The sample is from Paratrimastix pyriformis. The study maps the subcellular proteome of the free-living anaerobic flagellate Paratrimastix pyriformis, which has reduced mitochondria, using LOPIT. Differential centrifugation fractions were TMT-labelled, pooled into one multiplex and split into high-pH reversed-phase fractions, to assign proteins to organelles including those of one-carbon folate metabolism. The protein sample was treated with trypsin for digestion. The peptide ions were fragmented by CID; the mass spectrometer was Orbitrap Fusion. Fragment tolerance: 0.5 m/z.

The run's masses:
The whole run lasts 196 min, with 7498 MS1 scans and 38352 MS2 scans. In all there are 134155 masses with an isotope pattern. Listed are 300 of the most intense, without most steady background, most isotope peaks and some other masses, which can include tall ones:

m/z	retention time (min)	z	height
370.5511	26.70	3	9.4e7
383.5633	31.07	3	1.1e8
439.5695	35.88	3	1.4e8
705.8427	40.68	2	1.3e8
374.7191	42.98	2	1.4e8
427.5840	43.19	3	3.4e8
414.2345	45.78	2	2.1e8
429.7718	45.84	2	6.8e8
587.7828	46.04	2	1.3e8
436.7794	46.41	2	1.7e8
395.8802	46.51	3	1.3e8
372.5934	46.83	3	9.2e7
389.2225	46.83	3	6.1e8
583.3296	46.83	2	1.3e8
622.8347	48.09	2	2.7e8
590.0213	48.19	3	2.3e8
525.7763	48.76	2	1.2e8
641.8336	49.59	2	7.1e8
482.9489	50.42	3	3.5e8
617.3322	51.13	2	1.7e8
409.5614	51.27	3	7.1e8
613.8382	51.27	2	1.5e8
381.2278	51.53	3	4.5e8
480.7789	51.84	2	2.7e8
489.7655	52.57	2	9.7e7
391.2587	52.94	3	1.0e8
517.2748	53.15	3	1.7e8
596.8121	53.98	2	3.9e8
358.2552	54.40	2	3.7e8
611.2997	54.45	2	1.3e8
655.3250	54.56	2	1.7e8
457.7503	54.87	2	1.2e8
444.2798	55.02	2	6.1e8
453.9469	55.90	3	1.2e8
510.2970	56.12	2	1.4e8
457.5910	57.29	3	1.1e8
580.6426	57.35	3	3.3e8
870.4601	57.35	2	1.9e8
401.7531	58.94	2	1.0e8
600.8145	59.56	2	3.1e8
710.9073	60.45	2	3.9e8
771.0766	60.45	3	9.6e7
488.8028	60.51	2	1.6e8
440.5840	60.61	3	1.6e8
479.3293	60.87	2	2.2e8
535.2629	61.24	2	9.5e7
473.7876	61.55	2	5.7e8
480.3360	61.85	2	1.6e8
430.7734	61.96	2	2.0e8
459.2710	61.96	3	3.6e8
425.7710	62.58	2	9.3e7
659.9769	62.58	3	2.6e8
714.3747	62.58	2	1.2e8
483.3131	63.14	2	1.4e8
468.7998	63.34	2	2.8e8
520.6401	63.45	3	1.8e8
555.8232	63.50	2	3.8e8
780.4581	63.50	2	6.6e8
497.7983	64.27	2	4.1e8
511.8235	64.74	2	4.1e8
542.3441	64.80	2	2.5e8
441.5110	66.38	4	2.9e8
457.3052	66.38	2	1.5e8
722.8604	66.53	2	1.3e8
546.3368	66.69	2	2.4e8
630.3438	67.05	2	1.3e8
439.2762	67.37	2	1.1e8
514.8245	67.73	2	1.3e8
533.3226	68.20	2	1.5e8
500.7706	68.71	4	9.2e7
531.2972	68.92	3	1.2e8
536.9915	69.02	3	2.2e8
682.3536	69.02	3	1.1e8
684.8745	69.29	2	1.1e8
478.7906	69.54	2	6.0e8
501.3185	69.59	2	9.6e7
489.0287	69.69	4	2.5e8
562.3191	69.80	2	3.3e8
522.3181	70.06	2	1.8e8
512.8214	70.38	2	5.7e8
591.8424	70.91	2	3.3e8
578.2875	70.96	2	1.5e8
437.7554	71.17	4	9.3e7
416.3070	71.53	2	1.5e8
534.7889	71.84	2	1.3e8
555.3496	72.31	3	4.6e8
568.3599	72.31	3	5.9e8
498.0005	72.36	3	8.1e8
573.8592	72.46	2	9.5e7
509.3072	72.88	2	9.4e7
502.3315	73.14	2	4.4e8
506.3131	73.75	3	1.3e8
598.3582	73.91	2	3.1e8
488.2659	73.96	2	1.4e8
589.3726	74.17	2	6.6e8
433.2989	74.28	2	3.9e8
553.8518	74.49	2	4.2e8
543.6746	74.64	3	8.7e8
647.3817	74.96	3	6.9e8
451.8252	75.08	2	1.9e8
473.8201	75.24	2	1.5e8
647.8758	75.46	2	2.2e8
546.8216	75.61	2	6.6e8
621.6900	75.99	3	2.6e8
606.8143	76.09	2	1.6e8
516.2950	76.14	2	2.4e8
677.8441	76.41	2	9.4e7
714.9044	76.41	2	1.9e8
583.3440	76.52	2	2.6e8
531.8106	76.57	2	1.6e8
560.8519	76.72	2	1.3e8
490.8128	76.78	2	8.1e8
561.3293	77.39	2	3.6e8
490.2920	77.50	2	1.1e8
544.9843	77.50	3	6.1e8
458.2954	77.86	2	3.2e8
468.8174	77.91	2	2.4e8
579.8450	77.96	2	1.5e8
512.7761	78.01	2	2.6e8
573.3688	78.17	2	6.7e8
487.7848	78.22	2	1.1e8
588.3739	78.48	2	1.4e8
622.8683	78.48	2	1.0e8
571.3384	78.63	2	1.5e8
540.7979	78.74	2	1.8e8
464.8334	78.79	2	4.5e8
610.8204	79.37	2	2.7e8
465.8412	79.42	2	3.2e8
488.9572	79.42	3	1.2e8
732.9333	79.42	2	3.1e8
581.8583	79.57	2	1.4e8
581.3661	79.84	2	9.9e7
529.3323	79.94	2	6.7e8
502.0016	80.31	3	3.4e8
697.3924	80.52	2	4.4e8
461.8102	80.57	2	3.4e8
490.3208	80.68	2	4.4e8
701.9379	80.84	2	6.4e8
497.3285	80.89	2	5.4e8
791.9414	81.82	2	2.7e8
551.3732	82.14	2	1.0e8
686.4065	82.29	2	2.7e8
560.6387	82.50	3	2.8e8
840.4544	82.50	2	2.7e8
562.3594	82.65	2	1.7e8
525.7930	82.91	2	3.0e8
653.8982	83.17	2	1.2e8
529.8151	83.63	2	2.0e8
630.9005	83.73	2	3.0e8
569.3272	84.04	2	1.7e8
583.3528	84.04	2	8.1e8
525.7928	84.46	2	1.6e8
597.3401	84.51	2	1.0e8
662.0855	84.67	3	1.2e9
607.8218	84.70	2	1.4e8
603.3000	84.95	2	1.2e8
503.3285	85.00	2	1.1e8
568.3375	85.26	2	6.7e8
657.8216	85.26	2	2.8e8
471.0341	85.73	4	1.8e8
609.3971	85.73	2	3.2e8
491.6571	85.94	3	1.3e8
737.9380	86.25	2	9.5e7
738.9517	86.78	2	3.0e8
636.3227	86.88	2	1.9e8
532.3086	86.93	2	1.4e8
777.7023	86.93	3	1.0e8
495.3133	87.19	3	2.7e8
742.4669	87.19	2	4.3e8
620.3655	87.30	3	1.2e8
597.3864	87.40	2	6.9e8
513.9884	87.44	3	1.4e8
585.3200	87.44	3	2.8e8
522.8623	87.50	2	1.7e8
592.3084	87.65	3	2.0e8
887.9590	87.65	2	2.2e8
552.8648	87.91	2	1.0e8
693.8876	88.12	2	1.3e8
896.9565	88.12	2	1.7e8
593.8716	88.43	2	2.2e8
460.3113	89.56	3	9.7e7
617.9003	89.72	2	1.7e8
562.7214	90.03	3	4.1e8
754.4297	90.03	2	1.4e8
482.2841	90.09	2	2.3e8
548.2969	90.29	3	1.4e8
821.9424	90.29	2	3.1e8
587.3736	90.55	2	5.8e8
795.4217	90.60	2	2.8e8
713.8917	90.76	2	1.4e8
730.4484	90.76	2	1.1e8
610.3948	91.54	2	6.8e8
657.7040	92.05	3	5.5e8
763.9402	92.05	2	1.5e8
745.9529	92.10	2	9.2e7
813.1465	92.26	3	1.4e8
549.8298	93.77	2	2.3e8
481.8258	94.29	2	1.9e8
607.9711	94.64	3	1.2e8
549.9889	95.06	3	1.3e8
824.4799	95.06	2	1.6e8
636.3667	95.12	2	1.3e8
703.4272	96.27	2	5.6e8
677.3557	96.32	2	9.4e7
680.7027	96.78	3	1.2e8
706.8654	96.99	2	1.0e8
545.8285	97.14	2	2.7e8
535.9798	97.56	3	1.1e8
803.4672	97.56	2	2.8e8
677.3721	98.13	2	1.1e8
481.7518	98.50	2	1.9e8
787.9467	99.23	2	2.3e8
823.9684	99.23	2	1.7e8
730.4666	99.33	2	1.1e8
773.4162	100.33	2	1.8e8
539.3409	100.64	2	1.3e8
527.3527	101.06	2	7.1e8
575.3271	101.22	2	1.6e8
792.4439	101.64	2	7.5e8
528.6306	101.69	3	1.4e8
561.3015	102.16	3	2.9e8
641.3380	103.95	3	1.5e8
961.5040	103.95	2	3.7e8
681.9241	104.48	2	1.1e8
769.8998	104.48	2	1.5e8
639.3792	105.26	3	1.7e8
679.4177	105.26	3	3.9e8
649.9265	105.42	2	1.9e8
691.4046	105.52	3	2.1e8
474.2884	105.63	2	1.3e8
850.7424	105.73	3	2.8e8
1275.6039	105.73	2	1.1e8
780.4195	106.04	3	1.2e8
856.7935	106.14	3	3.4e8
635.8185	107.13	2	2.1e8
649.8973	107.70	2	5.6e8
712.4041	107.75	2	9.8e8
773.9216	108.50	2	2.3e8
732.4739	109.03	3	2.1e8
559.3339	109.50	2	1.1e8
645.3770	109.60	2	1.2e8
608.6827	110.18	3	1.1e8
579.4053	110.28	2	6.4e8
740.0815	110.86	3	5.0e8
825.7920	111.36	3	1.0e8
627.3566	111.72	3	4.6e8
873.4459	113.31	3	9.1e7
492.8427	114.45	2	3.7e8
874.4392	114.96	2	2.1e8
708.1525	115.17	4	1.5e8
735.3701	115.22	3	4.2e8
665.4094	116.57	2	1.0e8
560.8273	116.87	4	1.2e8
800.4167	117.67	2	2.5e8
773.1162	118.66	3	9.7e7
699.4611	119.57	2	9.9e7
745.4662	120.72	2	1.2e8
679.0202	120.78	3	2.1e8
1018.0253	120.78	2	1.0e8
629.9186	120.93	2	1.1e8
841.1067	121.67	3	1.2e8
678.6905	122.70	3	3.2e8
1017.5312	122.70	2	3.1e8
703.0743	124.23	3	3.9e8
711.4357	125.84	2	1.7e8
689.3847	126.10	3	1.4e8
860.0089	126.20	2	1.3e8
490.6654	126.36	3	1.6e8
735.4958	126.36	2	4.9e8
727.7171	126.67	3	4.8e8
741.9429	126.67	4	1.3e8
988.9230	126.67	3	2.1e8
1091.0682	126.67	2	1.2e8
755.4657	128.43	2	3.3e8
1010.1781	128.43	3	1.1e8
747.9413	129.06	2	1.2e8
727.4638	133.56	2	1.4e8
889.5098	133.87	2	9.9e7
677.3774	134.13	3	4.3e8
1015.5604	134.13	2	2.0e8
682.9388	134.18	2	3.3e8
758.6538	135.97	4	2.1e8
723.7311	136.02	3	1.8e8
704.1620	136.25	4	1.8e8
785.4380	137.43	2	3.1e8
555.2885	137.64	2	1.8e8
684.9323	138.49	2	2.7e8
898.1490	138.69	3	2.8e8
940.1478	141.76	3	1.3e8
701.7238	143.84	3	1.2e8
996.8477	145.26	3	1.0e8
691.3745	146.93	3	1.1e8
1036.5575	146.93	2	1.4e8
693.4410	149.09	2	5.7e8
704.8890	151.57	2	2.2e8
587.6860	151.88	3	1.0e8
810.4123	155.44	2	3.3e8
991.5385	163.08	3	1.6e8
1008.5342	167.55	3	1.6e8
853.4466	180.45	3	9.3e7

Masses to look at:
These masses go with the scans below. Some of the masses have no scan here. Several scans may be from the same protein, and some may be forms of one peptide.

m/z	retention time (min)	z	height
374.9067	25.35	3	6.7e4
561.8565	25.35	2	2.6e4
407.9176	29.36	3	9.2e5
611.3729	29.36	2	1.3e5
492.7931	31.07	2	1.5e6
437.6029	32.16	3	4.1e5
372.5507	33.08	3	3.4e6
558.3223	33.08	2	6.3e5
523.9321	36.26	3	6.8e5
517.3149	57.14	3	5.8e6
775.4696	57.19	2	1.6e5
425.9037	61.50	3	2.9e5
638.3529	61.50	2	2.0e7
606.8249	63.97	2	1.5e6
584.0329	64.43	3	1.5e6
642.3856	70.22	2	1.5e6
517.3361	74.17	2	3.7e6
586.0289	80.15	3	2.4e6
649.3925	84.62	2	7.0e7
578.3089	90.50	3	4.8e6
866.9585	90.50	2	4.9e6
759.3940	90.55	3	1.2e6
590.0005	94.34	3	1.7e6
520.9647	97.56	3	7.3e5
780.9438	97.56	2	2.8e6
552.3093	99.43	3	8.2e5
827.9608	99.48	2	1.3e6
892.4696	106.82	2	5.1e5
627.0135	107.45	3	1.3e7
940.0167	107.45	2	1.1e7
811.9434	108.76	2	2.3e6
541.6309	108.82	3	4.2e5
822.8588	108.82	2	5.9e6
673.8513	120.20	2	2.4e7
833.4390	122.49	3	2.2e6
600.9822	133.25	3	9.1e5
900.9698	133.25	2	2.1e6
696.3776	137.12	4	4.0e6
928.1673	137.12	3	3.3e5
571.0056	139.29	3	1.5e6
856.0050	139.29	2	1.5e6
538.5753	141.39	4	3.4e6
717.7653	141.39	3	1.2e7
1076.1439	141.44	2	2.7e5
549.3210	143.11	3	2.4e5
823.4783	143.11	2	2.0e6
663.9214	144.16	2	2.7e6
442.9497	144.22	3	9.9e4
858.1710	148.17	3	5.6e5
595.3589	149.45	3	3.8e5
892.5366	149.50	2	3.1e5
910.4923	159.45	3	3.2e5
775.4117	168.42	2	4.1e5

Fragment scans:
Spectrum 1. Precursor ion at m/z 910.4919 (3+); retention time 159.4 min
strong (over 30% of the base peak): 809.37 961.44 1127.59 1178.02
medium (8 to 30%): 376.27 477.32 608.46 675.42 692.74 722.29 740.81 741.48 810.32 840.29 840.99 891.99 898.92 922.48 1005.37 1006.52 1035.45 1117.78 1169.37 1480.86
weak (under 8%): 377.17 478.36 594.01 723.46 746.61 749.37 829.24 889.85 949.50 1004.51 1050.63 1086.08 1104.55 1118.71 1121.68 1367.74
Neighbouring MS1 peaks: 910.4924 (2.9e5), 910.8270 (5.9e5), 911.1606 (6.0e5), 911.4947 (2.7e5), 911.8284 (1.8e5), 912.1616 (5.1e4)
Peptide matches: {"[+229.1629]-IQQFEEISYLQAQLSNMTK[+229.1629]": "almost certain, 99%"}
Peak identities:
376.27	y1
477.32	y2
478.36	y2 13C
608.46	y3
675.42	b9-H2O 2+
722.29	y4
723.46	y4 13C
740.81	b10 2+
746.61	b4
809.37	y5
810.32	y5 13C
840.29	b12 2+
922.48	y6
961.44	b14 2+
1050.63	y7
1104.55	y8-NH3
1117.78	b7
1118.71	b7 13C
1121.68	y8
1178.02	b18 2+
1367.74	b9
1480.86	b10

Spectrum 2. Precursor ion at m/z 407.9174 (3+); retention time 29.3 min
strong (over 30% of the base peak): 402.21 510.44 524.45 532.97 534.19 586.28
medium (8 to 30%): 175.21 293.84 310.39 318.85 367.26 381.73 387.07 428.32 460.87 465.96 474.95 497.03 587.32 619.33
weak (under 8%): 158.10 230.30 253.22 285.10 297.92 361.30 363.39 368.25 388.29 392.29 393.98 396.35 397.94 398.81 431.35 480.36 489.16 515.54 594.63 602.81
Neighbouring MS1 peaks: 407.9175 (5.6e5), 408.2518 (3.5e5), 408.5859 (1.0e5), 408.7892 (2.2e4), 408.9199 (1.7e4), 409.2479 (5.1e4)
Peptide matches: {"[+229.1629]-HIRPQSVR": "almost certain, 98%"}
Peak identities:
158.10	y1-NH3
175.21	y1
293.84	y5 2+
318.85	b3 2+
361.30	y3
367.26	b1
368.25	b1 13C
402.21	prec-H2O 3+
428.32	y7 2+
431.35	b5 2+
465.96	b6-H2O 2+
474.95	b6 2+
480.36	b2
524.45	b7 2+
586.28	y5
587.32	y5 13C
619.33	b3-NH3

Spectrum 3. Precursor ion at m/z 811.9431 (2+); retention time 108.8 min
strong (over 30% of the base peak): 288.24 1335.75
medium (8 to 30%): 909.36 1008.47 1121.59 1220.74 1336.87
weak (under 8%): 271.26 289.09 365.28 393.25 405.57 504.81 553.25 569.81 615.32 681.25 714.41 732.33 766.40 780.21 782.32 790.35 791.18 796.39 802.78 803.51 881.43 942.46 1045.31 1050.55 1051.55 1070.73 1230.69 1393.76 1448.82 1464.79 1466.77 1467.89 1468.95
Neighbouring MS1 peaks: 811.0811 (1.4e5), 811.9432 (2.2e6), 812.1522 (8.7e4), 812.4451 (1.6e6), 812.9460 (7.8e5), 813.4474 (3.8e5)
Peptide matches: {"[+229.1629]-YC[+57.0215]QEVVLVDIR": "almost certain, 99%"}
Peak identities:
271.26	y2-NH3
288.24	y2
365.28	a1
393.25	b1
553.25	b2
615.32	y5
681.25	b3
714.41	y6
782.32	a4
881.43	a5
909.36	b5
1008.47	b6
1070.73	y9
1121.59	b7
1220.74	b8
1230.69	y10
1335.75	b9
1336.87	b9 13C
1448.82	b10

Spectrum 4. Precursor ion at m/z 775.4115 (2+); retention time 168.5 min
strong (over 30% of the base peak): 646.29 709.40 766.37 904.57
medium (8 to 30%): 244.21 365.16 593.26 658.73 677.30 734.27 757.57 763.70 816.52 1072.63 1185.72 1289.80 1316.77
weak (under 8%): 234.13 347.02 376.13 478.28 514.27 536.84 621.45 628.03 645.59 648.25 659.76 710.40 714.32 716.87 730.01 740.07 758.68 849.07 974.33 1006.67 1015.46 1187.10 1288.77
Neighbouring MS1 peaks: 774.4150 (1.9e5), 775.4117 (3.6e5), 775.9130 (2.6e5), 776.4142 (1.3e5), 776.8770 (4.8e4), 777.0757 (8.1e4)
Peptide matches: {"[+229.1629]-FEDIGLPALMTN": "almost certain, 99%"}
Peak identities:
234.13	y2
365.16	y3
593.26	a3
621.45	b3
646.29	y6
734.27	b4
766.37	prec-H2O 2+
816.52	y8
904.57	b6
1072.63	b8
1185.72	b9
1288.77	a10
1316.77	b10

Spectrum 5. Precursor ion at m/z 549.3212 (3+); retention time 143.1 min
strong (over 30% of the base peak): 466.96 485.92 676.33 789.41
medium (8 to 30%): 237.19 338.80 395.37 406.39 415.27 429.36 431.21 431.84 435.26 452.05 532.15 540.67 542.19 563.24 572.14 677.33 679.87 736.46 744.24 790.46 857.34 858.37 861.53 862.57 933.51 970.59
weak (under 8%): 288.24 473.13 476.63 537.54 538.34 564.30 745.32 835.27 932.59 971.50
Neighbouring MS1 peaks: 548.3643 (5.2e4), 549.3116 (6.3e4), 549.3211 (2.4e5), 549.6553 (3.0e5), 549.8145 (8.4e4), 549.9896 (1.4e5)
Peptide matches: {"[+229.1629]-DQVN[+0.9840]GIILQFIR": "highly likely, 95%"}
Peak identities:
237.19	b2 2+
288.24	y2
338.80	y5 2+
395.37	y6 2+
429.36	b6 2+
435.26	y3
452.05	y7 2+
473.13	b2
476.63	b7-H2O 2+
485.92	b7 2+
542.19	b8 2+
563.24	y4
564.30	y4 13C
572.14	b3
676.33	y5
677.33	y5 13C
679.87	b10 2+
736.46	b11 2+
744.24	b5
745.32	b5 13C
789.41	y6
790.46	y6 13C
857.34	b6
858.37	b6 13C
970.59	b7
971.50	b7 13C

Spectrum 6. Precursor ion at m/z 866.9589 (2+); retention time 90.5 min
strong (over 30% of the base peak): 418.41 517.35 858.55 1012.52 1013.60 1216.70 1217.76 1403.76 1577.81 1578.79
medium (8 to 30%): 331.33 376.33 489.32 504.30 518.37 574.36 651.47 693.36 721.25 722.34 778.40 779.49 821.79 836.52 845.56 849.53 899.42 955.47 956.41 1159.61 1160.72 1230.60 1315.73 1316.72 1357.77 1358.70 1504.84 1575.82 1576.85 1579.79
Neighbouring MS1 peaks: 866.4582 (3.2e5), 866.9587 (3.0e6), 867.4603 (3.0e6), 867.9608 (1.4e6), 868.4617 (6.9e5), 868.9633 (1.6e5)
Peptide matches: {"[+229.1629]-TSVGFGGSC[+57.0215]FQK[+229.1629]": "almost certain, 99%"}
Peak identities:
331.33	b1
376.33	y1
418.41	b2
489.32	a3
504.30	y2
517.35	b3
518.37	b3 13C
574.36	b4
651.47	y3
778.40	b6
955.47	y6
1012.52	y7
1159.61	y8
1216.70	y9
1315.73	y10
1357.77	b11

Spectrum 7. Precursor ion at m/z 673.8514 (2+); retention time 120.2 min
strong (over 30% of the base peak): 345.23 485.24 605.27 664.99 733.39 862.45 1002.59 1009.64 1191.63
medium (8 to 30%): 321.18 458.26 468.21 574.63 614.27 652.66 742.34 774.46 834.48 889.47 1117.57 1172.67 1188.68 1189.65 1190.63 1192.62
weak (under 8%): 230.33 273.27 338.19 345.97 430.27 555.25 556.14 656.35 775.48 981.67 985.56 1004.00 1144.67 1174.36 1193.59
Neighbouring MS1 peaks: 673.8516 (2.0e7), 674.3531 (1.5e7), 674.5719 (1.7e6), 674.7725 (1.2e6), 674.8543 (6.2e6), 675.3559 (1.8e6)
Peptide matches: {"[+229.1629]-DLFQEFYR": "almost certain, 99%"}
Peak identities:
321.18	y2-NH3
338.19	y2
345.23	b1
430.27	a2
458.26	b2
468.21	y3-NH3
485.24	y3
605.27	b3
614.27	y4
664.99	prec-H2O 2+
733.39	b4
742.34	y5
834.48	a5
862.45	b5
889.47	y6
981.67	a6
985.56	y7-NH3
1002.59	y7
1009.64	b6
1144.67	a7
1172.67	b7

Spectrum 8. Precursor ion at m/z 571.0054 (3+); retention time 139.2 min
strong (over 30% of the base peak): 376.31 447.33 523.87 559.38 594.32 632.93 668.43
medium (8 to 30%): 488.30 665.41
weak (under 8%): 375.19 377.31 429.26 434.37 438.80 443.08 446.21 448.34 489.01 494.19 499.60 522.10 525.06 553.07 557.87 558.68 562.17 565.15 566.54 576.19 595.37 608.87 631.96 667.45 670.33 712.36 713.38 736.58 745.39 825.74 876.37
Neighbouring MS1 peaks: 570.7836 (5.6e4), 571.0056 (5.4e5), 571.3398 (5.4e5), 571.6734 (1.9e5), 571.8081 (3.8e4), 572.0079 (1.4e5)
Peptide matches: {"[+229.1629]-ALPAYMVAAFAK[+229.1629]": "almost certain, 99%"}
Peak identities:
376.31	y1
377.31	y1 13C
429.26	y2-H2O
438.80	b6 2+
447.33	y2
448.34	y2 13C
488.30	b7 2+
523.87	b8 2+
559.38	b9 2+
594.32	y3
595.37	y3 13C
632.93	b10 2+
665.41	y4
668.43	b11 2+
736.58	y5
745.39	b5
876.37	b6

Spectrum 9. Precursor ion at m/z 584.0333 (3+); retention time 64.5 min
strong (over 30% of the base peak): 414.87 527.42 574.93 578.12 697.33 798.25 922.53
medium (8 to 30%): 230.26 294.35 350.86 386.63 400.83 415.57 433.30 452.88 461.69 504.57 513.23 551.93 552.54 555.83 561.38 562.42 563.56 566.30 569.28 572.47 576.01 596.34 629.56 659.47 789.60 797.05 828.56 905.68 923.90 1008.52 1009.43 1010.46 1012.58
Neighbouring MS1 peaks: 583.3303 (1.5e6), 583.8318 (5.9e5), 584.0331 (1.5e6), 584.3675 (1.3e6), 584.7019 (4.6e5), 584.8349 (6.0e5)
Peptide matches: {"[+229.1629]-K[+229.1629]LQPQTYGK[+229.1629]": "almost certain, 99%"}
Peak identities:
294.35	b1 2+
350.86	b2 2+
414.87	b3 2+
433.30	y2
452.88	y6-H2O 2+
461.69	y6 2+
527.42	b5 2+
596.34	y3
659.47	b7 2+
697.33	y4
828.56	b3
922.53	y6

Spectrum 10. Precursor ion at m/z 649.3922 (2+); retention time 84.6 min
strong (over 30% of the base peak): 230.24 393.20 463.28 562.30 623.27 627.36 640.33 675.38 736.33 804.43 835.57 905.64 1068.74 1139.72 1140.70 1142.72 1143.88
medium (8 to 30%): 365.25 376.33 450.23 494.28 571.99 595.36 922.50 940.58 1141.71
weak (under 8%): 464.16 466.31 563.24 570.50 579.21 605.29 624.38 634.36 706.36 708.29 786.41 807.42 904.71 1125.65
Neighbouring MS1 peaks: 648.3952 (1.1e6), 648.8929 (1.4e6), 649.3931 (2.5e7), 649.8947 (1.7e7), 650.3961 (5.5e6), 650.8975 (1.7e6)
Peptide matches: {"[+229.1629]-YTELVSK[+229.1629]": "almost certain, 99%"}
Peak identities:
365.25	a1
376.33	y1
393.20	b1
463.28	y2
464.16	y2 13C
466.31	a2
494.28	b2
562.30	y3
563.24	y3 13C
595.36	a3
605.29	b3-H2O
623.27	b3
624.38	b3 13C
640.33	prec-H2O 2+
675.38	y4
708.29	a4
736.33	b4
786.41	y5-H2O
804.43	y5
807.42	a5
835.57	b5
905.64	y6
922.50	b6

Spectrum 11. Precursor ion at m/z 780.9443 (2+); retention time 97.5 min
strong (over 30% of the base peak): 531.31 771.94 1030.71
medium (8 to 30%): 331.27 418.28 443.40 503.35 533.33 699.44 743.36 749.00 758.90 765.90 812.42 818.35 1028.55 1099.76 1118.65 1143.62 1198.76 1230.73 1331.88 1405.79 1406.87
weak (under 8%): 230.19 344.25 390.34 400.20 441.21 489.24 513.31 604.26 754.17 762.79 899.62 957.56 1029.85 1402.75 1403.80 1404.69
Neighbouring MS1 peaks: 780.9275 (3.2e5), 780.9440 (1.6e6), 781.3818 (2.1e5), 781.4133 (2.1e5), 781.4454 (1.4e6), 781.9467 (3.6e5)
Peptide matches: {"[+229.1629]-TSLPALSEAVSTR": "almost certain, 99%"}
Peak identities:
331.27	b1
390.34	a2
400.20	b2-H2O
418.28	b2
503.35	a3
513.31	b3-H2O
531.31	b3
533.33	y5
699.44	b5
771.94	prec-H2O 2+
812.42	b6
899.62	b7
1028.55	b8
1030.71	y10
1099.76	b9
1143.62	y11
1198.76	b10
1230.73	y12

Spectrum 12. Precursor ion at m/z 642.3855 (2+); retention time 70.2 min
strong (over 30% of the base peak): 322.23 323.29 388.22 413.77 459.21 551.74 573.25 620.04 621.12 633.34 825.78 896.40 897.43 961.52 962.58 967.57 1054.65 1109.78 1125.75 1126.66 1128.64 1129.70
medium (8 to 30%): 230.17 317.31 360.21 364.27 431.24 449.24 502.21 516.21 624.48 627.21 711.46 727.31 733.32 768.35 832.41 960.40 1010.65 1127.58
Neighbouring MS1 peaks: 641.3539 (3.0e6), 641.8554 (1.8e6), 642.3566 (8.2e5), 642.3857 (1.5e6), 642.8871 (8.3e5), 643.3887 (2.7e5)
Peptide matches: {"[+229.1629]-SAAGGPGVALVR": "almost certain, 99%"}
Peak identities:
317.31	b1
360.21	a2
388.22	b2
431.24	a3
449.24	y10 2+
459.21	b3
516.21	b4
573.25	b5
633.34	prec-H2O 2+
711.46	y7
727.31	b7
768.35	y8
896.40	y10
897.43	b9
967.57	y11
1010.65	b10

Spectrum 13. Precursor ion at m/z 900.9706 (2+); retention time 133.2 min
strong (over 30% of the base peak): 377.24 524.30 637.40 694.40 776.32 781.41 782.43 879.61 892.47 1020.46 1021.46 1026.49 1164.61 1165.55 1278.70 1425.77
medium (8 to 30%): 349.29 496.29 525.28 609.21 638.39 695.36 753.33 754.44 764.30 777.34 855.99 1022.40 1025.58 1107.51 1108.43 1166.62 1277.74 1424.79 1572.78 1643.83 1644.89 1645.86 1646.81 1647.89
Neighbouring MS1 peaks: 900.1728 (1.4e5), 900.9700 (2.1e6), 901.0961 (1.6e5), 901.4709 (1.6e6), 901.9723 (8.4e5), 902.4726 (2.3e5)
Peptide matches: {"[+229.1629]-FFLGSPFPATATC[+57.0215]R": "highly likely, 90%"}
Peak identities:
349.29	a1
377.24	b1
496.29	a2
524.30	b2
525.28	b2 13C
637.40	b3
638.39	b3 13C
694.40	b4
753.33	a5
776.32	y7
781.41	b5
782.43	b5 13C
1020.46	y9
1025.58	b7
1107.51	y10
1164.61	y11
1277.74	y12
1424.79	y13

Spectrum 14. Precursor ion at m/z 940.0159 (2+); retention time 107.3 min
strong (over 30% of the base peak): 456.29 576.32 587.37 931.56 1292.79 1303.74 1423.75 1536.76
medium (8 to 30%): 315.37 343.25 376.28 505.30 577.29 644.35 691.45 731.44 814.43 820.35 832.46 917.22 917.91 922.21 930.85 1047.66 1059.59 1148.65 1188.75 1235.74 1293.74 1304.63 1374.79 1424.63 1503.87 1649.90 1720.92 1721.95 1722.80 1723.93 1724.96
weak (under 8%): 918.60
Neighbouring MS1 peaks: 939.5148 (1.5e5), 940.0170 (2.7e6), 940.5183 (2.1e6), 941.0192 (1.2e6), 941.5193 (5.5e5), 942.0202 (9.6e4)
Peptide matches: {"[+229.1629]-LLMGSTLNEDAEK[+229.1629]": "almost certain, 99%"}
Peak identities:
315.37	a1
343.25	b1
376.28	y1
456.29	b2
505.30	y2
576.32	y3
577.29	y3 13C
587.37	b3
644.35	b4
691.45	y4
731.44	b5
814.43	b6-H2O
820.35	y5
832.46	b6
930.85	prec-H2O 2+
1047.66	y7
1059.59	b8
1148.65	y8
1188.75	b9
1235.74	y9
1292.79	y10
1293.74	y10 13C
1303.74	b10
1304.63	b10 13C
1374.79	b11
1423.75	y11
1424.63	y11 13C
1503.87	b12
1536.76	y12

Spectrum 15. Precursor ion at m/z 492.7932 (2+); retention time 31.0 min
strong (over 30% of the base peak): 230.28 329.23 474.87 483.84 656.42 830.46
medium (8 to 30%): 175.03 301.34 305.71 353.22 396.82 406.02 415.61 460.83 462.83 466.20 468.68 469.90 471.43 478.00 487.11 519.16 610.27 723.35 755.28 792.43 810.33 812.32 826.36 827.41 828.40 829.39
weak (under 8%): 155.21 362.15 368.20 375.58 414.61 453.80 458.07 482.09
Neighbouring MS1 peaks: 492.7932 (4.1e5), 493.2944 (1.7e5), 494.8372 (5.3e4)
Peptide matches: {"[+229.1629]-VHGSLSR": "highly likely, 95%"}
Peak identities:
175.03	y1
305.71	b4 2+
329.23	b1
362.15	b5 2+
466.20	b2
483.84	prec-H2O 2+
519.16	y5
610.27	b4
656.42	y6
723.35	b5
792.43	b6-H2O
810.33	b6

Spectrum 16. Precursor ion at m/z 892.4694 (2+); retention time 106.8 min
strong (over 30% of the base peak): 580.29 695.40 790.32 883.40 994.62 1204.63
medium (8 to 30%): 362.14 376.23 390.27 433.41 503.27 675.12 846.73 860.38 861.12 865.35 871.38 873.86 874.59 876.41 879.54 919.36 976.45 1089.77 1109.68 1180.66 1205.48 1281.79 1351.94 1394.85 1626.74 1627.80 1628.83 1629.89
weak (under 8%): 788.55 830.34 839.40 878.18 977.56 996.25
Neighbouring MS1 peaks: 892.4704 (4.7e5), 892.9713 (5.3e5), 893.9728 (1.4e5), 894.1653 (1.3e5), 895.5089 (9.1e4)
Peptide matches: {"[+229.1629]-C[+57.0215]LTADEGIDFGK[+229.1629]": "almost certain, 99%"}
Peak identities:
362.14	a1
376.23	y1
390.27	b1
433.41	y2
503.27	b2
580.29	y3
695.40	y4
790.32	b5
865.35	y6
883.40	prec-H2O 2+
919.36	b6
976.45	b7
994.62	y7
1089.77	b8
1109.68	y8
1180.66	y9
1204.63	b9
1205.48	b9 13C
1281.79	y10
1394.85	y11

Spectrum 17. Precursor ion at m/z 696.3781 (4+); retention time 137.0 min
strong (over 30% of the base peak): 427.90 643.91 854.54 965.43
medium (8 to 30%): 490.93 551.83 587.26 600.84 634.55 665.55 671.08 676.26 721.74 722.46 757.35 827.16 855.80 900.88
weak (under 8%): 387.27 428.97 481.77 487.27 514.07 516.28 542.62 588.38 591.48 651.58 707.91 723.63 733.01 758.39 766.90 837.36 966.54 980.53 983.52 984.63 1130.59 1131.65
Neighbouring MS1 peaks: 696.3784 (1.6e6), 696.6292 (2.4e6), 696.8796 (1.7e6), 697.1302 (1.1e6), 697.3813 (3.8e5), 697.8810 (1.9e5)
Peptide matches: {"[+229.1629]-IAQWHDPDHLPIFEPGLAELVR": "almost certain, 99%"}
Peak identities:
387.27	y3
427.90	y8 2+
490.93	b6 2+
516.28	y4
551.83	b12 3+
587.26	y5
588.38	y5 13C
600.84	b13 3+
643.91	b14 3+
665.55	b9 2+
671.08	y12 2+
676.26	b15 3+
721.74	b10 2+
757.35	y7
758.39	y7 13C
827.16	b12 2+
854.54	y8
900.88	b13 2+
965.43	b14 2+
980.53	b6
983.52	y9
1130.59	y10
1131.65	y10 13C

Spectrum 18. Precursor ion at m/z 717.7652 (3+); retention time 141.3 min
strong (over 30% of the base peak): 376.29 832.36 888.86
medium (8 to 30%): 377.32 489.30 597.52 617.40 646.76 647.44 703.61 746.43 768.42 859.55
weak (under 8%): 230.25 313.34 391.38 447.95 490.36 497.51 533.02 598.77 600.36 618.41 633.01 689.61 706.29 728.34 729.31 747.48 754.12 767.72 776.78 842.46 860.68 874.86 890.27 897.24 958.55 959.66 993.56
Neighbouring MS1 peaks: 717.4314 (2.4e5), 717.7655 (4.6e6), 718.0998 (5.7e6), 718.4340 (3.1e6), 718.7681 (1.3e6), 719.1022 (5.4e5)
Peptide matches: {"[+229.1629]-LTHAELVAEVIEQLK[+229.1629]": "almost certain, 99%"}
Peak identities:
376.29	y1
377.32	y1 13C
391.38	b5 2+
447.95	b6 2+
489.30	y2
490.36	y2 13C
497.51	b7 2+
533.02	b8 2+
597.52	b9 2+
617.40	y3
618.41	y3 13C
646.76	b10 2+
703.61	b11 2+
746.43	y4
747.48	y4 13C
768.42	b12 2+
832.36	b13 2+
859.55	y5
860.68	y5 13C
888.86	b14 2+
993.56	b7

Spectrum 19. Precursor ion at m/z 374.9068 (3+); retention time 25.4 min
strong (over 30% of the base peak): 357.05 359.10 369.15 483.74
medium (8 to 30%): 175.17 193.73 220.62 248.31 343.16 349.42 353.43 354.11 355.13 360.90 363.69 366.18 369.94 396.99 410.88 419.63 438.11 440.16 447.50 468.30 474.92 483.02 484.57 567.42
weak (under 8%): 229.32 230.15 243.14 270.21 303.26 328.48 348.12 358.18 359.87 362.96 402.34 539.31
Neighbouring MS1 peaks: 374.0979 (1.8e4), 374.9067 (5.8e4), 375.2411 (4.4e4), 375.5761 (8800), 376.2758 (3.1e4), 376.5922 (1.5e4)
Peptide matches: {"[+229.1629]-RVVVHQR": "almost certain, 99%"}
Peak identities:
175.17	y1
193.73	b1 2+
220.62	y3 2+
243.14	b2 2+
270.21	y4 2+
303.26	y2
410.88	b5 2+
440.16	y3
468.30	b2-NH3
474.92	b6 2+
539.31	y4
567.42	b3-NH3

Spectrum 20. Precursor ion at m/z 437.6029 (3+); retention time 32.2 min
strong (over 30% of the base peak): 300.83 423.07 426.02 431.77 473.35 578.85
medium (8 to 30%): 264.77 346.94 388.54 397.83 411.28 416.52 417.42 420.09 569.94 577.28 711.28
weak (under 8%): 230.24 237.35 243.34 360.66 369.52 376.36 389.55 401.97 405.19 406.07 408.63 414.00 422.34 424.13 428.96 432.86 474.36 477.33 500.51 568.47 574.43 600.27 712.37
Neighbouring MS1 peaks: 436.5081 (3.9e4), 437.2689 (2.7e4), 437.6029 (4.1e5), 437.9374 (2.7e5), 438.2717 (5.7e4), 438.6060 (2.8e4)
Peptide matches: {"[+229.1629]-VRDHTPK[+229.1629]": "highly likely, 90%"}
Peak identities:
300.83	b3 2+
376.36	y1
414.00	y5 2+
420.09	b5 2+
431.77	prec-H2O 3+
473.35	y2
474.36	y2 13C
574.43	y3
600.27	b3
711.28	y4
712.37	y4 13C

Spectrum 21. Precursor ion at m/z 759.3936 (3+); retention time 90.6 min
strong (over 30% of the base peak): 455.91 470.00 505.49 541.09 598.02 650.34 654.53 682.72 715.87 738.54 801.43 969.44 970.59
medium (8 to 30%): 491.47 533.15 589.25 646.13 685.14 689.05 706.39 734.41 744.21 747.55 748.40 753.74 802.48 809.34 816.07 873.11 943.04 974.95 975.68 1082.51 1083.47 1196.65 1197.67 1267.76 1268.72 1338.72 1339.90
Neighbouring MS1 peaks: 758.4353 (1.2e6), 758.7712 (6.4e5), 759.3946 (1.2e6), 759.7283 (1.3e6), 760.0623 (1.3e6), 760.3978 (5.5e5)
Peptide matches: {"[+229.1629]-TVGIGSGHAANLC[+57.0215]YLESAAR": "almost certain, 99%"}
Peak identities:
470.00	b8 2+
505.49	b9 2+
533.15	y5
541.09	b10 2+
598.02	b11 2+
646.13	y6
654.53	b12 2+
734.41	b13 2+
738.54	y13 2+
753.74	prec-H2O 3+
801.43	b7
802.48	b7 13C
809.34	y7
816.07	b14 2+
969.44	y8
970.59	y8 13C
1082.51	y9
1083.47	y9 13C
1196.65	y10
1197.67	y10 13C
1267.76	y11
1268.72	y11 13C
1338.72	y12

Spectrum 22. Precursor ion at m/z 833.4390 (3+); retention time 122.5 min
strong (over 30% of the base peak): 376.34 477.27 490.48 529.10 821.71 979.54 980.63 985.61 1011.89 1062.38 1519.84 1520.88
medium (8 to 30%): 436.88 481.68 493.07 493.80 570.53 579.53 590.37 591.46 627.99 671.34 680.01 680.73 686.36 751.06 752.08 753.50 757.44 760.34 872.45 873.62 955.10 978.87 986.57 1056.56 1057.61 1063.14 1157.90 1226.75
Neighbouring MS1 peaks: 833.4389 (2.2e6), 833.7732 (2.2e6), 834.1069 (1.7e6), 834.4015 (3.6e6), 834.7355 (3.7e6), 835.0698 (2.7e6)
Peptide matches: {"[+229.1629]-LSQQWIATDSC[+57.0215]PEYLTK[+229.1629]": "almost certain, 99%"}
Peak identities:
376.34	y1
436.88	b5 2+
477.27	y2
490.48	y6 2+
570.53	b8-H2O 2+ or y7 2+
579.53	b8 2+
590.37	y3
591.46	y3 13C
627.99	b9-H2O 2+
671.34	y9 2+ or b10-H2O 2+
680.73	b10 2+
686.36	b4
753.50	y4
757.44	y11 2+
760.34	b11 2+
872.45	b5
955.10	b14 2+
979.54	y6
980.63	y6 13C
985.61	b6
986.57	b6 13C
1011.89	b15 2+
1056.56	b7
1057.61	b7 13C
1062.38	b16 2+
1226.75	y8
1519.84	b11
1520.88	b11 13C

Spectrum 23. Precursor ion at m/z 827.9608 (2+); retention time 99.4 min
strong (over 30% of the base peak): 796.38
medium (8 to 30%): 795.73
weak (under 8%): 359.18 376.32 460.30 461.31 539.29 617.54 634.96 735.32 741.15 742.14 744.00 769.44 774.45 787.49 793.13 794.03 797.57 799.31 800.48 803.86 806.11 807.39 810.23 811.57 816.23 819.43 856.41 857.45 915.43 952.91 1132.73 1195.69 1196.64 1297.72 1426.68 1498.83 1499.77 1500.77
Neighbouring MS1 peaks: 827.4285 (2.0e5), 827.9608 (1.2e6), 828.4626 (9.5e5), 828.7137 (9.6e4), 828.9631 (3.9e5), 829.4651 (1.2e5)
Peptide matches: {"[+229.1629]-ETPALDIM[+15.9949]YK[+229.1629]": "highly likely, 90%"}
Peak identities:
359.18	b1
376.32	y1
460.30	b2
461.31	b2 13C
799.31	y4
856.41	b6
1195.69	y8

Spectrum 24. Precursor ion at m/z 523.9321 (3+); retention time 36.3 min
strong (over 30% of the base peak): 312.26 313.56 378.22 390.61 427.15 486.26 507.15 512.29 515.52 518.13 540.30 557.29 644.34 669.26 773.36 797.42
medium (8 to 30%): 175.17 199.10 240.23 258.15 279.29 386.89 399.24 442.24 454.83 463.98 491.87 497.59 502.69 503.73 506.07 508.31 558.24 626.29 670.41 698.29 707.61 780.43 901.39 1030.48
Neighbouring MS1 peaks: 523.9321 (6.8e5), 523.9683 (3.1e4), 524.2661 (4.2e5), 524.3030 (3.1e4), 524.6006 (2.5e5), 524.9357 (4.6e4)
Peptide matches: {"[+229.1629]-AGQASEQEIDHR": "almost certain, 99%"}
Peak identities:
175.17	y1
279.29	b4 2+
312.26	y2
378.22	b6-H2O 2+
399.24	y6 2+
427.15	y3
442.24	b7-H2O 2+
454.83	y7-H2O 2+
463.98	y7 2+
486.26	b3
507.15	y8 2+
515.52	b8 2+
518.13	prec-H2O 3+
540.30	y4
557.29	b4
558.24	b4 13C
626.29	b5-H2O or y11-H2O 2+
644.34	b5
669.26	y5
670.41	y5 13C
698.29	b11 2+
773.36	b6
797.42	y6
901.39	b7
1030.48	b8

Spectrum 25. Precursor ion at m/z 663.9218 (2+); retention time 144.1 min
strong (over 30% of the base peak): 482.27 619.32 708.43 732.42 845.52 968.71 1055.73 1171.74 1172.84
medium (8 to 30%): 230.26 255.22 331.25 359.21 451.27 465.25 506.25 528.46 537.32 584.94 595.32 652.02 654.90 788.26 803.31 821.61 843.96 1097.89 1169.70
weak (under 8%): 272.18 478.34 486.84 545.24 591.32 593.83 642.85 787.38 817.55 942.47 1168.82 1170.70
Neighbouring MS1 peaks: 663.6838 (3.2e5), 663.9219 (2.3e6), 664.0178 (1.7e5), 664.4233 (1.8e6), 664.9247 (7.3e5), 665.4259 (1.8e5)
Peptide matches: {"[+229.1629]-EFLLLPLPR": "almost certain, 99%"}
Peak identities:
255.22	y2-NH3
272.18	y2
331.25	a1
359.21	b1
465.25	y4-NH3
478.34	a2
482.27	y4
506.25	b2
591.32	a3
595.32	y5
619.32	b3
654.90	prec-H2O 2+
708.43	y6
732.42	b4
817.55	a5
821.61	y7
845.52	b5
942.47	b6
968.71	y8
1055.73	b7

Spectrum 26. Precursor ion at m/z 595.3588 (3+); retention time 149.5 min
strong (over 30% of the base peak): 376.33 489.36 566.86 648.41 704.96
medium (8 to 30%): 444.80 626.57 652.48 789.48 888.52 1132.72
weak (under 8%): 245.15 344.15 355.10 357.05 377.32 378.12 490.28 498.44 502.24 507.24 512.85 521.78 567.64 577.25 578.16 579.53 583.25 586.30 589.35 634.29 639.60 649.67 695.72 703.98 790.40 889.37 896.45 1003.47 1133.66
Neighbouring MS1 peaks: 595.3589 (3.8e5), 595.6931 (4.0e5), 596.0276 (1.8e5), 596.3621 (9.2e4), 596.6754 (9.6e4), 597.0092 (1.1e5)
Peptide matches: {"[+229.1629]-LIAVYVDEYLK[+229.1629]": "almost certain, 99%"}
Peak identities:
376.33	y1
377.32	y1 13C
444.80	b6 2+
489.36	y2
490.28	y2 13C
498.44	y6 2+
502.24	b7 2+
566.86	b8 2+
626.57	b4
648.41	b9 2+
652.48	y3
704.96	b10 2+
789.48	b5
790.40	b5 13C
888.52	b6
889.37	b6 13C
896.45	y5
1003.47	b7
1132.72	b8
1133.66	b8 13C

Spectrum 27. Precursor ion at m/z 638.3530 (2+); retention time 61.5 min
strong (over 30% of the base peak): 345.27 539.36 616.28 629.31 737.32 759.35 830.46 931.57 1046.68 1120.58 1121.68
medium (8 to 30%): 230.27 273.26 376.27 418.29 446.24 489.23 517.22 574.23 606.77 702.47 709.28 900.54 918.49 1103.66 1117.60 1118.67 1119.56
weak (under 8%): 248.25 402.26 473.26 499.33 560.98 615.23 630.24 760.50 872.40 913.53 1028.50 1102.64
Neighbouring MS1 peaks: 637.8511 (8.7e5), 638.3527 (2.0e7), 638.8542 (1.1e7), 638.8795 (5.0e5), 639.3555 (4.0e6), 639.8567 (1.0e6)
Peptide matches: {"[+229.1629]-DTAGYYK[+229.1629]": "almost certain, 99%"}
Peak identities:
345.27	b1
376.27	y1
418.29	a2
446.24	b2
489.23	a3
499.33	b3-H2O
517.22	b3
539.36	y2
574.23	b4
629.31	prec-H2O 2+
702.47	y3
709.28	a5
737.32	b5
759.35	y4
760.50	y4 13C
830.46	y5
872.40	a6
900.54	b6
913.53	y6-H2O
931.57	y6

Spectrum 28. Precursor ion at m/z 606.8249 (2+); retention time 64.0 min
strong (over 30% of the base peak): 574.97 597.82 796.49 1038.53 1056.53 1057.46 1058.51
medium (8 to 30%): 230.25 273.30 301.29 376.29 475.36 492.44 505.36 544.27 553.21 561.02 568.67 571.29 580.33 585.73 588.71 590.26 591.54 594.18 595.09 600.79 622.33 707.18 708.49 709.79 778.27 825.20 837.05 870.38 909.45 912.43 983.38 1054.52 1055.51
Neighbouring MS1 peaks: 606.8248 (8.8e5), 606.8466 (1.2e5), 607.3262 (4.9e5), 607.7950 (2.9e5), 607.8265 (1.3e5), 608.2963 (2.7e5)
Peptide matches: {"[+229.1629]-ASSFSSIER": "almost certain, 99%"}
Peak identities:
273.30	a1
301.29	b1
475.36	b3
591.54	y5
597.82	prec-H2O 2+
622.33	b4
796.49	b6
909.45	b7
912.43	y8
1038.53	b8

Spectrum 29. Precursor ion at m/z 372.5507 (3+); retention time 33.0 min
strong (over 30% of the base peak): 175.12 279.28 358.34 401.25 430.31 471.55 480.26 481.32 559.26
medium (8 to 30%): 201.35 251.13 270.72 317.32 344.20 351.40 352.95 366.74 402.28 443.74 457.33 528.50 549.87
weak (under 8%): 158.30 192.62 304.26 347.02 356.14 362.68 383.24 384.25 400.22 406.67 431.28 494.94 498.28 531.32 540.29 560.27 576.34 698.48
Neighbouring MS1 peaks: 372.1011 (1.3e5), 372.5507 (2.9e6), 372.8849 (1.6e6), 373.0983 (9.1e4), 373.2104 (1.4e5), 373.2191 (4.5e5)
Peptide matches: {"[+229.1629]-SIERPER": "highly likely, 95%"}
Peak identities:
175.12	y1
201.35	y3 2+
279.28	y4 2+
304.26	y2
317.32	b1
358.34	b4 2+
366.74	prec-H2O 3+
383.24	y3-H2O
384.25	y3-NH3
400.22	y6 2+
401.25	y3
406.67	b5 2+
430.31	b2
431.28	b2 13C
471.55	b6 2+
531.32	a3
540.29	y4-NH3
559.26	b3
560.27	b3 13C

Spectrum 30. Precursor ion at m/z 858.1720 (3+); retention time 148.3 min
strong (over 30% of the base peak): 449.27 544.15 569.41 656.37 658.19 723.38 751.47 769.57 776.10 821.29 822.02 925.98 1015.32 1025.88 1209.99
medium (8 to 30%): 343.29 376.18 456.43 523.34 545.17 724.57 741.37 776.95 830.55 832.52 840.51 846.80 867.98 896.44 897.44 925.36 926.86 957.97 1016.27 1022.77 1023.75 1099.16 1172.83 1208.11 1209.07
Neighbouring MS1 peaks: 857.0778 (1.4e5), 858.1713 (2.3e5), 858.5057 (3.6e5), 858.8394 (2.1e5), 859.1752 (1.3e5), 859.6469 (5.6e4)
Peptide matches: {"[+229.1629]-AGADNPLPLK[+229.1629]DLADSLFK[+229.1629]": "almost certain, 99%"}
Peak identities:
376.18	y1
523.34	y2
544.15	b4
545.17	b4 13C
569.41	y8 2+ or y11 3+
658.19	b5
723.38	y4
724.57	y4 13C
776.10	b11 2+
832.52	b12 2+
867.98	b13 2+
925.98	b14 2+
957.97	y13 2+
1015.32	y14 2+
1025.88	b16 2+
1099.16	b17 2+ or y16-H2O 2+

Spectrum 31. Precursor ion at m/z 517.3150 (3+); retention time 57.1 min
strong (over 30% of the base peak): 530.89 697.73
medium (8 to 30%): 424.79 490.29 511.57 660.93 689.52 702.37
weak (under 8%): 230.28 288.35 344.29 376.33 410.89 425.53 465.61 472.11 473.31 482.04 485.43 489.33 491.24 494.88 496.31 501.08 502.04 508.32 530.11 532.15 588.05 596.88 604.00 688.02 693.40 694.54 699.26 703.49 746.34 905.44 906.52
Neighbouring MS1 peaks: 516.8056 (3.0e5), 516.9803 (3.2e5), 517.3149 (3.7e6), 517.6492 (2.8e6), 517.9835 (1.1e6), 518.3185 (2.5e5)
Peptide matches: {"[+229.1629]-NFK[+229.1629]PDNK[+229.1629]": "almost certain, 99%"}
Peak identities:
344.29	b1
424.79	b3 2+
490.29	y2
511.57	prec-H2O 3+
588.05	b6 2+
604.00	y6 2+
702.37	y4
703.49	y4 13C

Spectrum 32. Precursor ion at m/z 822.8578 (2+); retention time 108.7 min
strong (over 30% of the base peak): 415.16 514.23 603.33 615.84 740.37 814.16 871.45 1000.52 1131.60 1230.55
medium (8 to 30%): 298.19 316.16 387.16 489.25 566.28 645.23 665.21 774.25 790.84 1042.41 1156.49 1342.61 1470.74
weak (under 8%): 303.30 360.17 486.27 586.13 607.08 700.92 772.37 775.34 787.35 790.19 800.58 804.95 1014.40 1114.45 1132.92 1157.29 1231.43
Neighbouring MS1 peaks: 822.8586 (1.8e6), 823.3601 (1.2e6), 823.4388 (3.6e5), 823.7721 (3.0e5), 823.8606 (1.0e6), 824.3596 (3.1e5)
Peptide matches: unidentified

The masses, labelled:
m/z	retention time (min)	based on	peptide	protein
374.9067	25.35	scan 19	[+229.1629]-RVVVHQR	UDP-glucose 6-dehydrogenase (A0ABQ8UUQ9)
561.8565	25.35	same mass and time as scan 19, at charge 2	[+229.1629]-RVVVHQR	UDP-glucose 6-dehydrogenase (A0ABQ8UUQ9)
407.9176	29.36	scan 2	[+229.1629]-HIRPQSVR	Nucleoside diphosphate kinase 7 (A0ABQ8UVA2)
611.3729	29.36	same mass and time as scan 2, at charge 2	[+229.1629]-HIRPQSVR	Nucleoside diphosphate kinase 7 (A0ABQ8UVA2)
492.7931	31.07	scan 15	[+229.1629]-VHGSLSR	Small subunit ribosomal protein S30e (A0ABQ8UI56)
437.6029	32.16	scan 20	[+229.1629]-VRDHTPK[+229.1629]	Small subunit ribosomal protein S30e (A0ABQ8UI56)
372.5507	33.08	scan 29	[+229.1629]-SIERPER	Nucleolar complex protein 4 (A0ABQ8URZ4)
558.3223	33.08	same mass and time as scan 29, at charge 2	[+229.1629]-SIERPER	Nucleolar complex protein 4 (A0ABQ8URZ4)
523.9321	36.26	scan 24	[+229.1629]-AGQASEQEIDHR	Cullin 1 (A0ABQ8UQZ9)
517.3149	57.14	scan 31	[+229.1629]-NFK[+229.1629]PDNK[+229.1629]	Cullin 1 (A0ABQ8UQZ9)
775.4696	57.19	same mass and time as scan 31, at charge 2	[+229.1629]-NFK[+229.1629]PDNK[+229.1629]	Cullin 1 (A0ABQ8UQZ9)
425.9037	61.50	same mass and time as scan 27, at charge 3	[+229.1629]-DTAGYYK[+229.1629]	Cullin 1 (A0ABQ8UQZ9)
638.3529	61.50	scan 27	[+229.1629]-DTAGYYK[+229.1629]	Cullin 1 (A0ABQ8UQZ9)
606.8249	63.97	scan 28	[+229.1629]-ASSFSSIER	glucose-1-phosphate adenylyltransferase (A0ABQ8U9J9)
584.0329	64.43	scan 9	[+229.1629]-K[+229.1629]LQPQTYGK[+229.1629]	Nucleolar complex protein 4 (A0ABQ8URZ4)
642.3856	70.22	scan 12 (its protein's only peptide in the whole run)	[+229.1629]-SAAGGPGVALVR	Tyrosine-protein kinase ephrin type A/B receptor-like domain-containing protein (A0ABQ8UAH8) (rests on one peptide)
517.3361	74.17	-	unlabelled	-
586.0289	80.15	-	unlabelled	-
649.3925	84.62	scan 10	[+229.1629]-YTELVSK[+229.1629]	Cullin 1 (A0ABQ8UQZ9)
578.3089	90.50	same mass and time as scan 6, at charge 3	[+229.1629]-TSVGFGGSC[+57.0215]FQK[+229.1629]	UDP-glucose 6-dehydrogenase (A0ABQ8UUQ9)
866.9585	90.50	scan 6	[+229.1629]-TSVGFGGSC[+57.0215]FQK[+229.1629]	UDP-glucose 6-dehydrogenase (A0ABQ8UUQ9)
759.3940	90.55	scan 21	[+229.1629]-TVGIGSGHAANLC[+57.0215]YLESAAR	UDP-glucose 6-dehydrogenase (A0ABQ8UUQ9)
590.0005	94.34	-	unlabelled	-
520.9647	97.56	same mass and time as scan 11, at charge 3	[+229.1629]-TSLPALSEAVSTR	Nucleolar complex protein 4 (A0ABQ8URZ4)
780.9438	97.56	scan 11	[+229.1629]-TSLPALSEAVSTR	Nucleolar complex protein 4 (A0ABQ8URZ4)
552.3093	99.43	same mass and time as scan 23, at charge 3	[+229.1629]-ETPALDIM[+15.9949]YK[+229.1629]	UDP-glucose 6-dehydrogenase (A0ABQ8UUQ9)
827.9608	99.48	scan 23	[+229.1629]-ETPALDIM[+15.9949]YK[+229.1629]	UDP-glucose 6-dehydrogenase (A0ABQ8UUQ9)
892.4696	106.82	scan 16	[+229.1629]-C[+57.0215]LTADEGIDFGK[+229.1629]	glucose-1-phosphate adenylyltransferase (A0ABQ8U9J9)
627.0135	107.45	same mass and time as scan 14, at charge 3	[+229.1629]-LLMGSTLNEDAEK[+229.1629]	Cullin 1 (A0ABQ8UQZ9)
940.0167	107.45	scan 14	[+229.1629]-LLMGSTLNEDAEK[+229.1629]	Cullin 1 (A0ABQ8UQZ9)
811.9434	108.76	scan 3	[+229.1629]-YC[+57.0215]QEVVLVDIR	Cullin 1 (A0ABQ8UQZ9)
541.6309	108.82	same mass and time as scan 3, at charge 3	[+229.1629]-YC[+57.0215]QEVVLVDIR	Cullin 1 (A0ABQ8UQZ9)
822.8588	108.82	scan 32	unlabelled	-
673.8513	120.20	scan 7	[+229.1629]-DLFQEFYR	Cullin 1 (A0ABQ8UQZ9)
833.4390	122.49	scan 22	[+229.1629]-LSQQWIATDSC[+57.0215]PEYLTK[+229.1629]	Cullin 1 (A0ABQ8UQZ9)
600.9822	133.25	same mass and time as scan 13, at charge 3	[+229.1629]-FFLGSPFPATATC[+57.0215]R	Nucleoside diphosphate kinase 7 (A0ABQ8UVA2)
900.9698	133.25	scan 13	[+229.1629]-FFLGSPFPATATC[+57.0215]R	Nucleoside diphosphate kinase 7 (A0ABQ8UVA2)
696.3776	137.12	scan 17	[+229.1629]-IAQWHDPDHLPIFEPGLAELVR	UDP-glucose 6-dehydrogenase (A0ABQ8UUQ9)
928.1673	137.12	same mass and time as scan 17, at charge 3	[+229.1629]-IAQWHDPDHLPIFEPGLAELVR	UDP-glucose 6-dehydrogenase (A0ABQ8UUQ9)
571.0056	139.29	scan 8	[+229.1629]-ALPAYMVAAFAK[+229.1629]	Nucleolar complex protein 4 (A0ABQ8URZ4)
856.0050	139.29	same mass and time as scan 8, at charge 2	[+229.1629]-ALPAYMVAAFAK[+229.1629]	Nucleolar complex protein 4 (A0ABQ8URZ4)
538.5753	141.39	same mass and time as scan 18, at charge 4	[+229.1629]-LTHAELVAEVIEQLK[+229.1629]	Cullin 1 (A0ABQ8UQZ9)
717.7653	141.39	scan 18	[+229.1629]-LTHAELVAEVIEQLK[+229.1629]	Cullin 1 (A0ABQ8UQZ9)
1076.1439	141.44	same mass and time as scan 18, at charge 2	[+229.1629]-LTHAELVAEVIEQLK[+229.1629]	Cullin 1 (A0ABQ8UQZ9)
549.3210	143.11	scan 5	[+229.1629]-DQVN[+0.9840]GIILQFIR	Cullin 1 (A0ABQ8UQZ9)
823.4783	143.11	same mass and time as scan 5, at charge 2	[+229.1629]-DQVN[+0.9840]GIILQFIR	Cullin 1 (A0ABQ8UQZ9)
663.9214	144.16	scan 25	[+229.1629]-EFLLLPLPR	Nucleolar complex protein 4 (A0ABQ8URZ4)
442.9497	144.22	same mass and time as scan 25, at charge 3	[+229.1629]-EFLLLPLPR	Nucleolar complex protein 4 (A0ABQ8URZ4)
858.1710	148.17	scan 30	[+229.1629]-AGADNPLPLK[+229.1629]DLADSLFK[+229.1629]	Cullin 1 (A0ABQ8UQZ9)
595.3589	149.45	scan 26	[+229.1629]-LIAVYVDEYLK[+229.1629]	Cullin 1 (A0ABQ8UQZ9)
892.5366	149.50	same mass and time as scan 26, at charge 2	[+229.1629]-LIAVYVDEYLK[+229.1629]	Cullin 1 (A0ABQ8UQZ9)
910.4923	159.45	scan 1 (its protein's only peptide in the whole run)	[+229.1629]-IQQFEEISYLQAQLSNMTK[+229.1629]	Trafficking protein particle complex subunit 13 (A0ABQ8UNB9) (rests on one peptide)
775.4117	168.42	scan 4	[+229.1629]-FEDIGLPALMTN	Cullin 1 (A0ABQ8UQZ9)

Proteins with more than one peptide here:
- Scans 2 and 13: 2 peptides of Nucleoside diphosphate kinase 7 (PAPYR_830, A0ABQ8UVA2). These scans cover residues 225-238 and 336-343 of its 380 residues.
- Scans 3, 4, 5, 7, 10, 14, 18, 22, 24, 26, 27, 30 and 31: 13 peptides of Cullin 1 (PAPYR_2292, A0ABQ8UQZ9). These scans cover residues 117-127, 174-191, 200-211, 253-259, 261-277, 397-403, 435-445, 448-459, 474-481, 488-500, 566-577 and 740-761 of its 790 residues.
- Scans 6, 17, 19, 21 and 23: 5 peptides of UDP-glucose 6-dehydrogenase (PAPYR_48, A0ABQ8UUQ9). These scans cover residues 316-322, 432-453, 486-505, 659-670 and 738-747 of its 868 residues.
- Scans 8, 9, 11, 25 and 29: 5 peptides of Nucleolar complex protein 4 (PAPYR_1605, A0ABQ8URZ4). These scans cover residues 147-153, 187-195, 203-211, 318-329 and 498-510 of its 531 residues.
- Scans 15 and 20: 2 peptides of Small subunit ribosomal protein S30e (PAPYR_7495, A0ABQ8UI56). These scans cover residues 311-317 and 321-327 of its 379 residues.
- Scans 16 and 28: 2 peptides of glucose-1-phosphate adenylyltransferase (PAPYR_8959, A0ABQ8U9J9). These scans cover residues 245-256 and 291-299 of its 747 residues.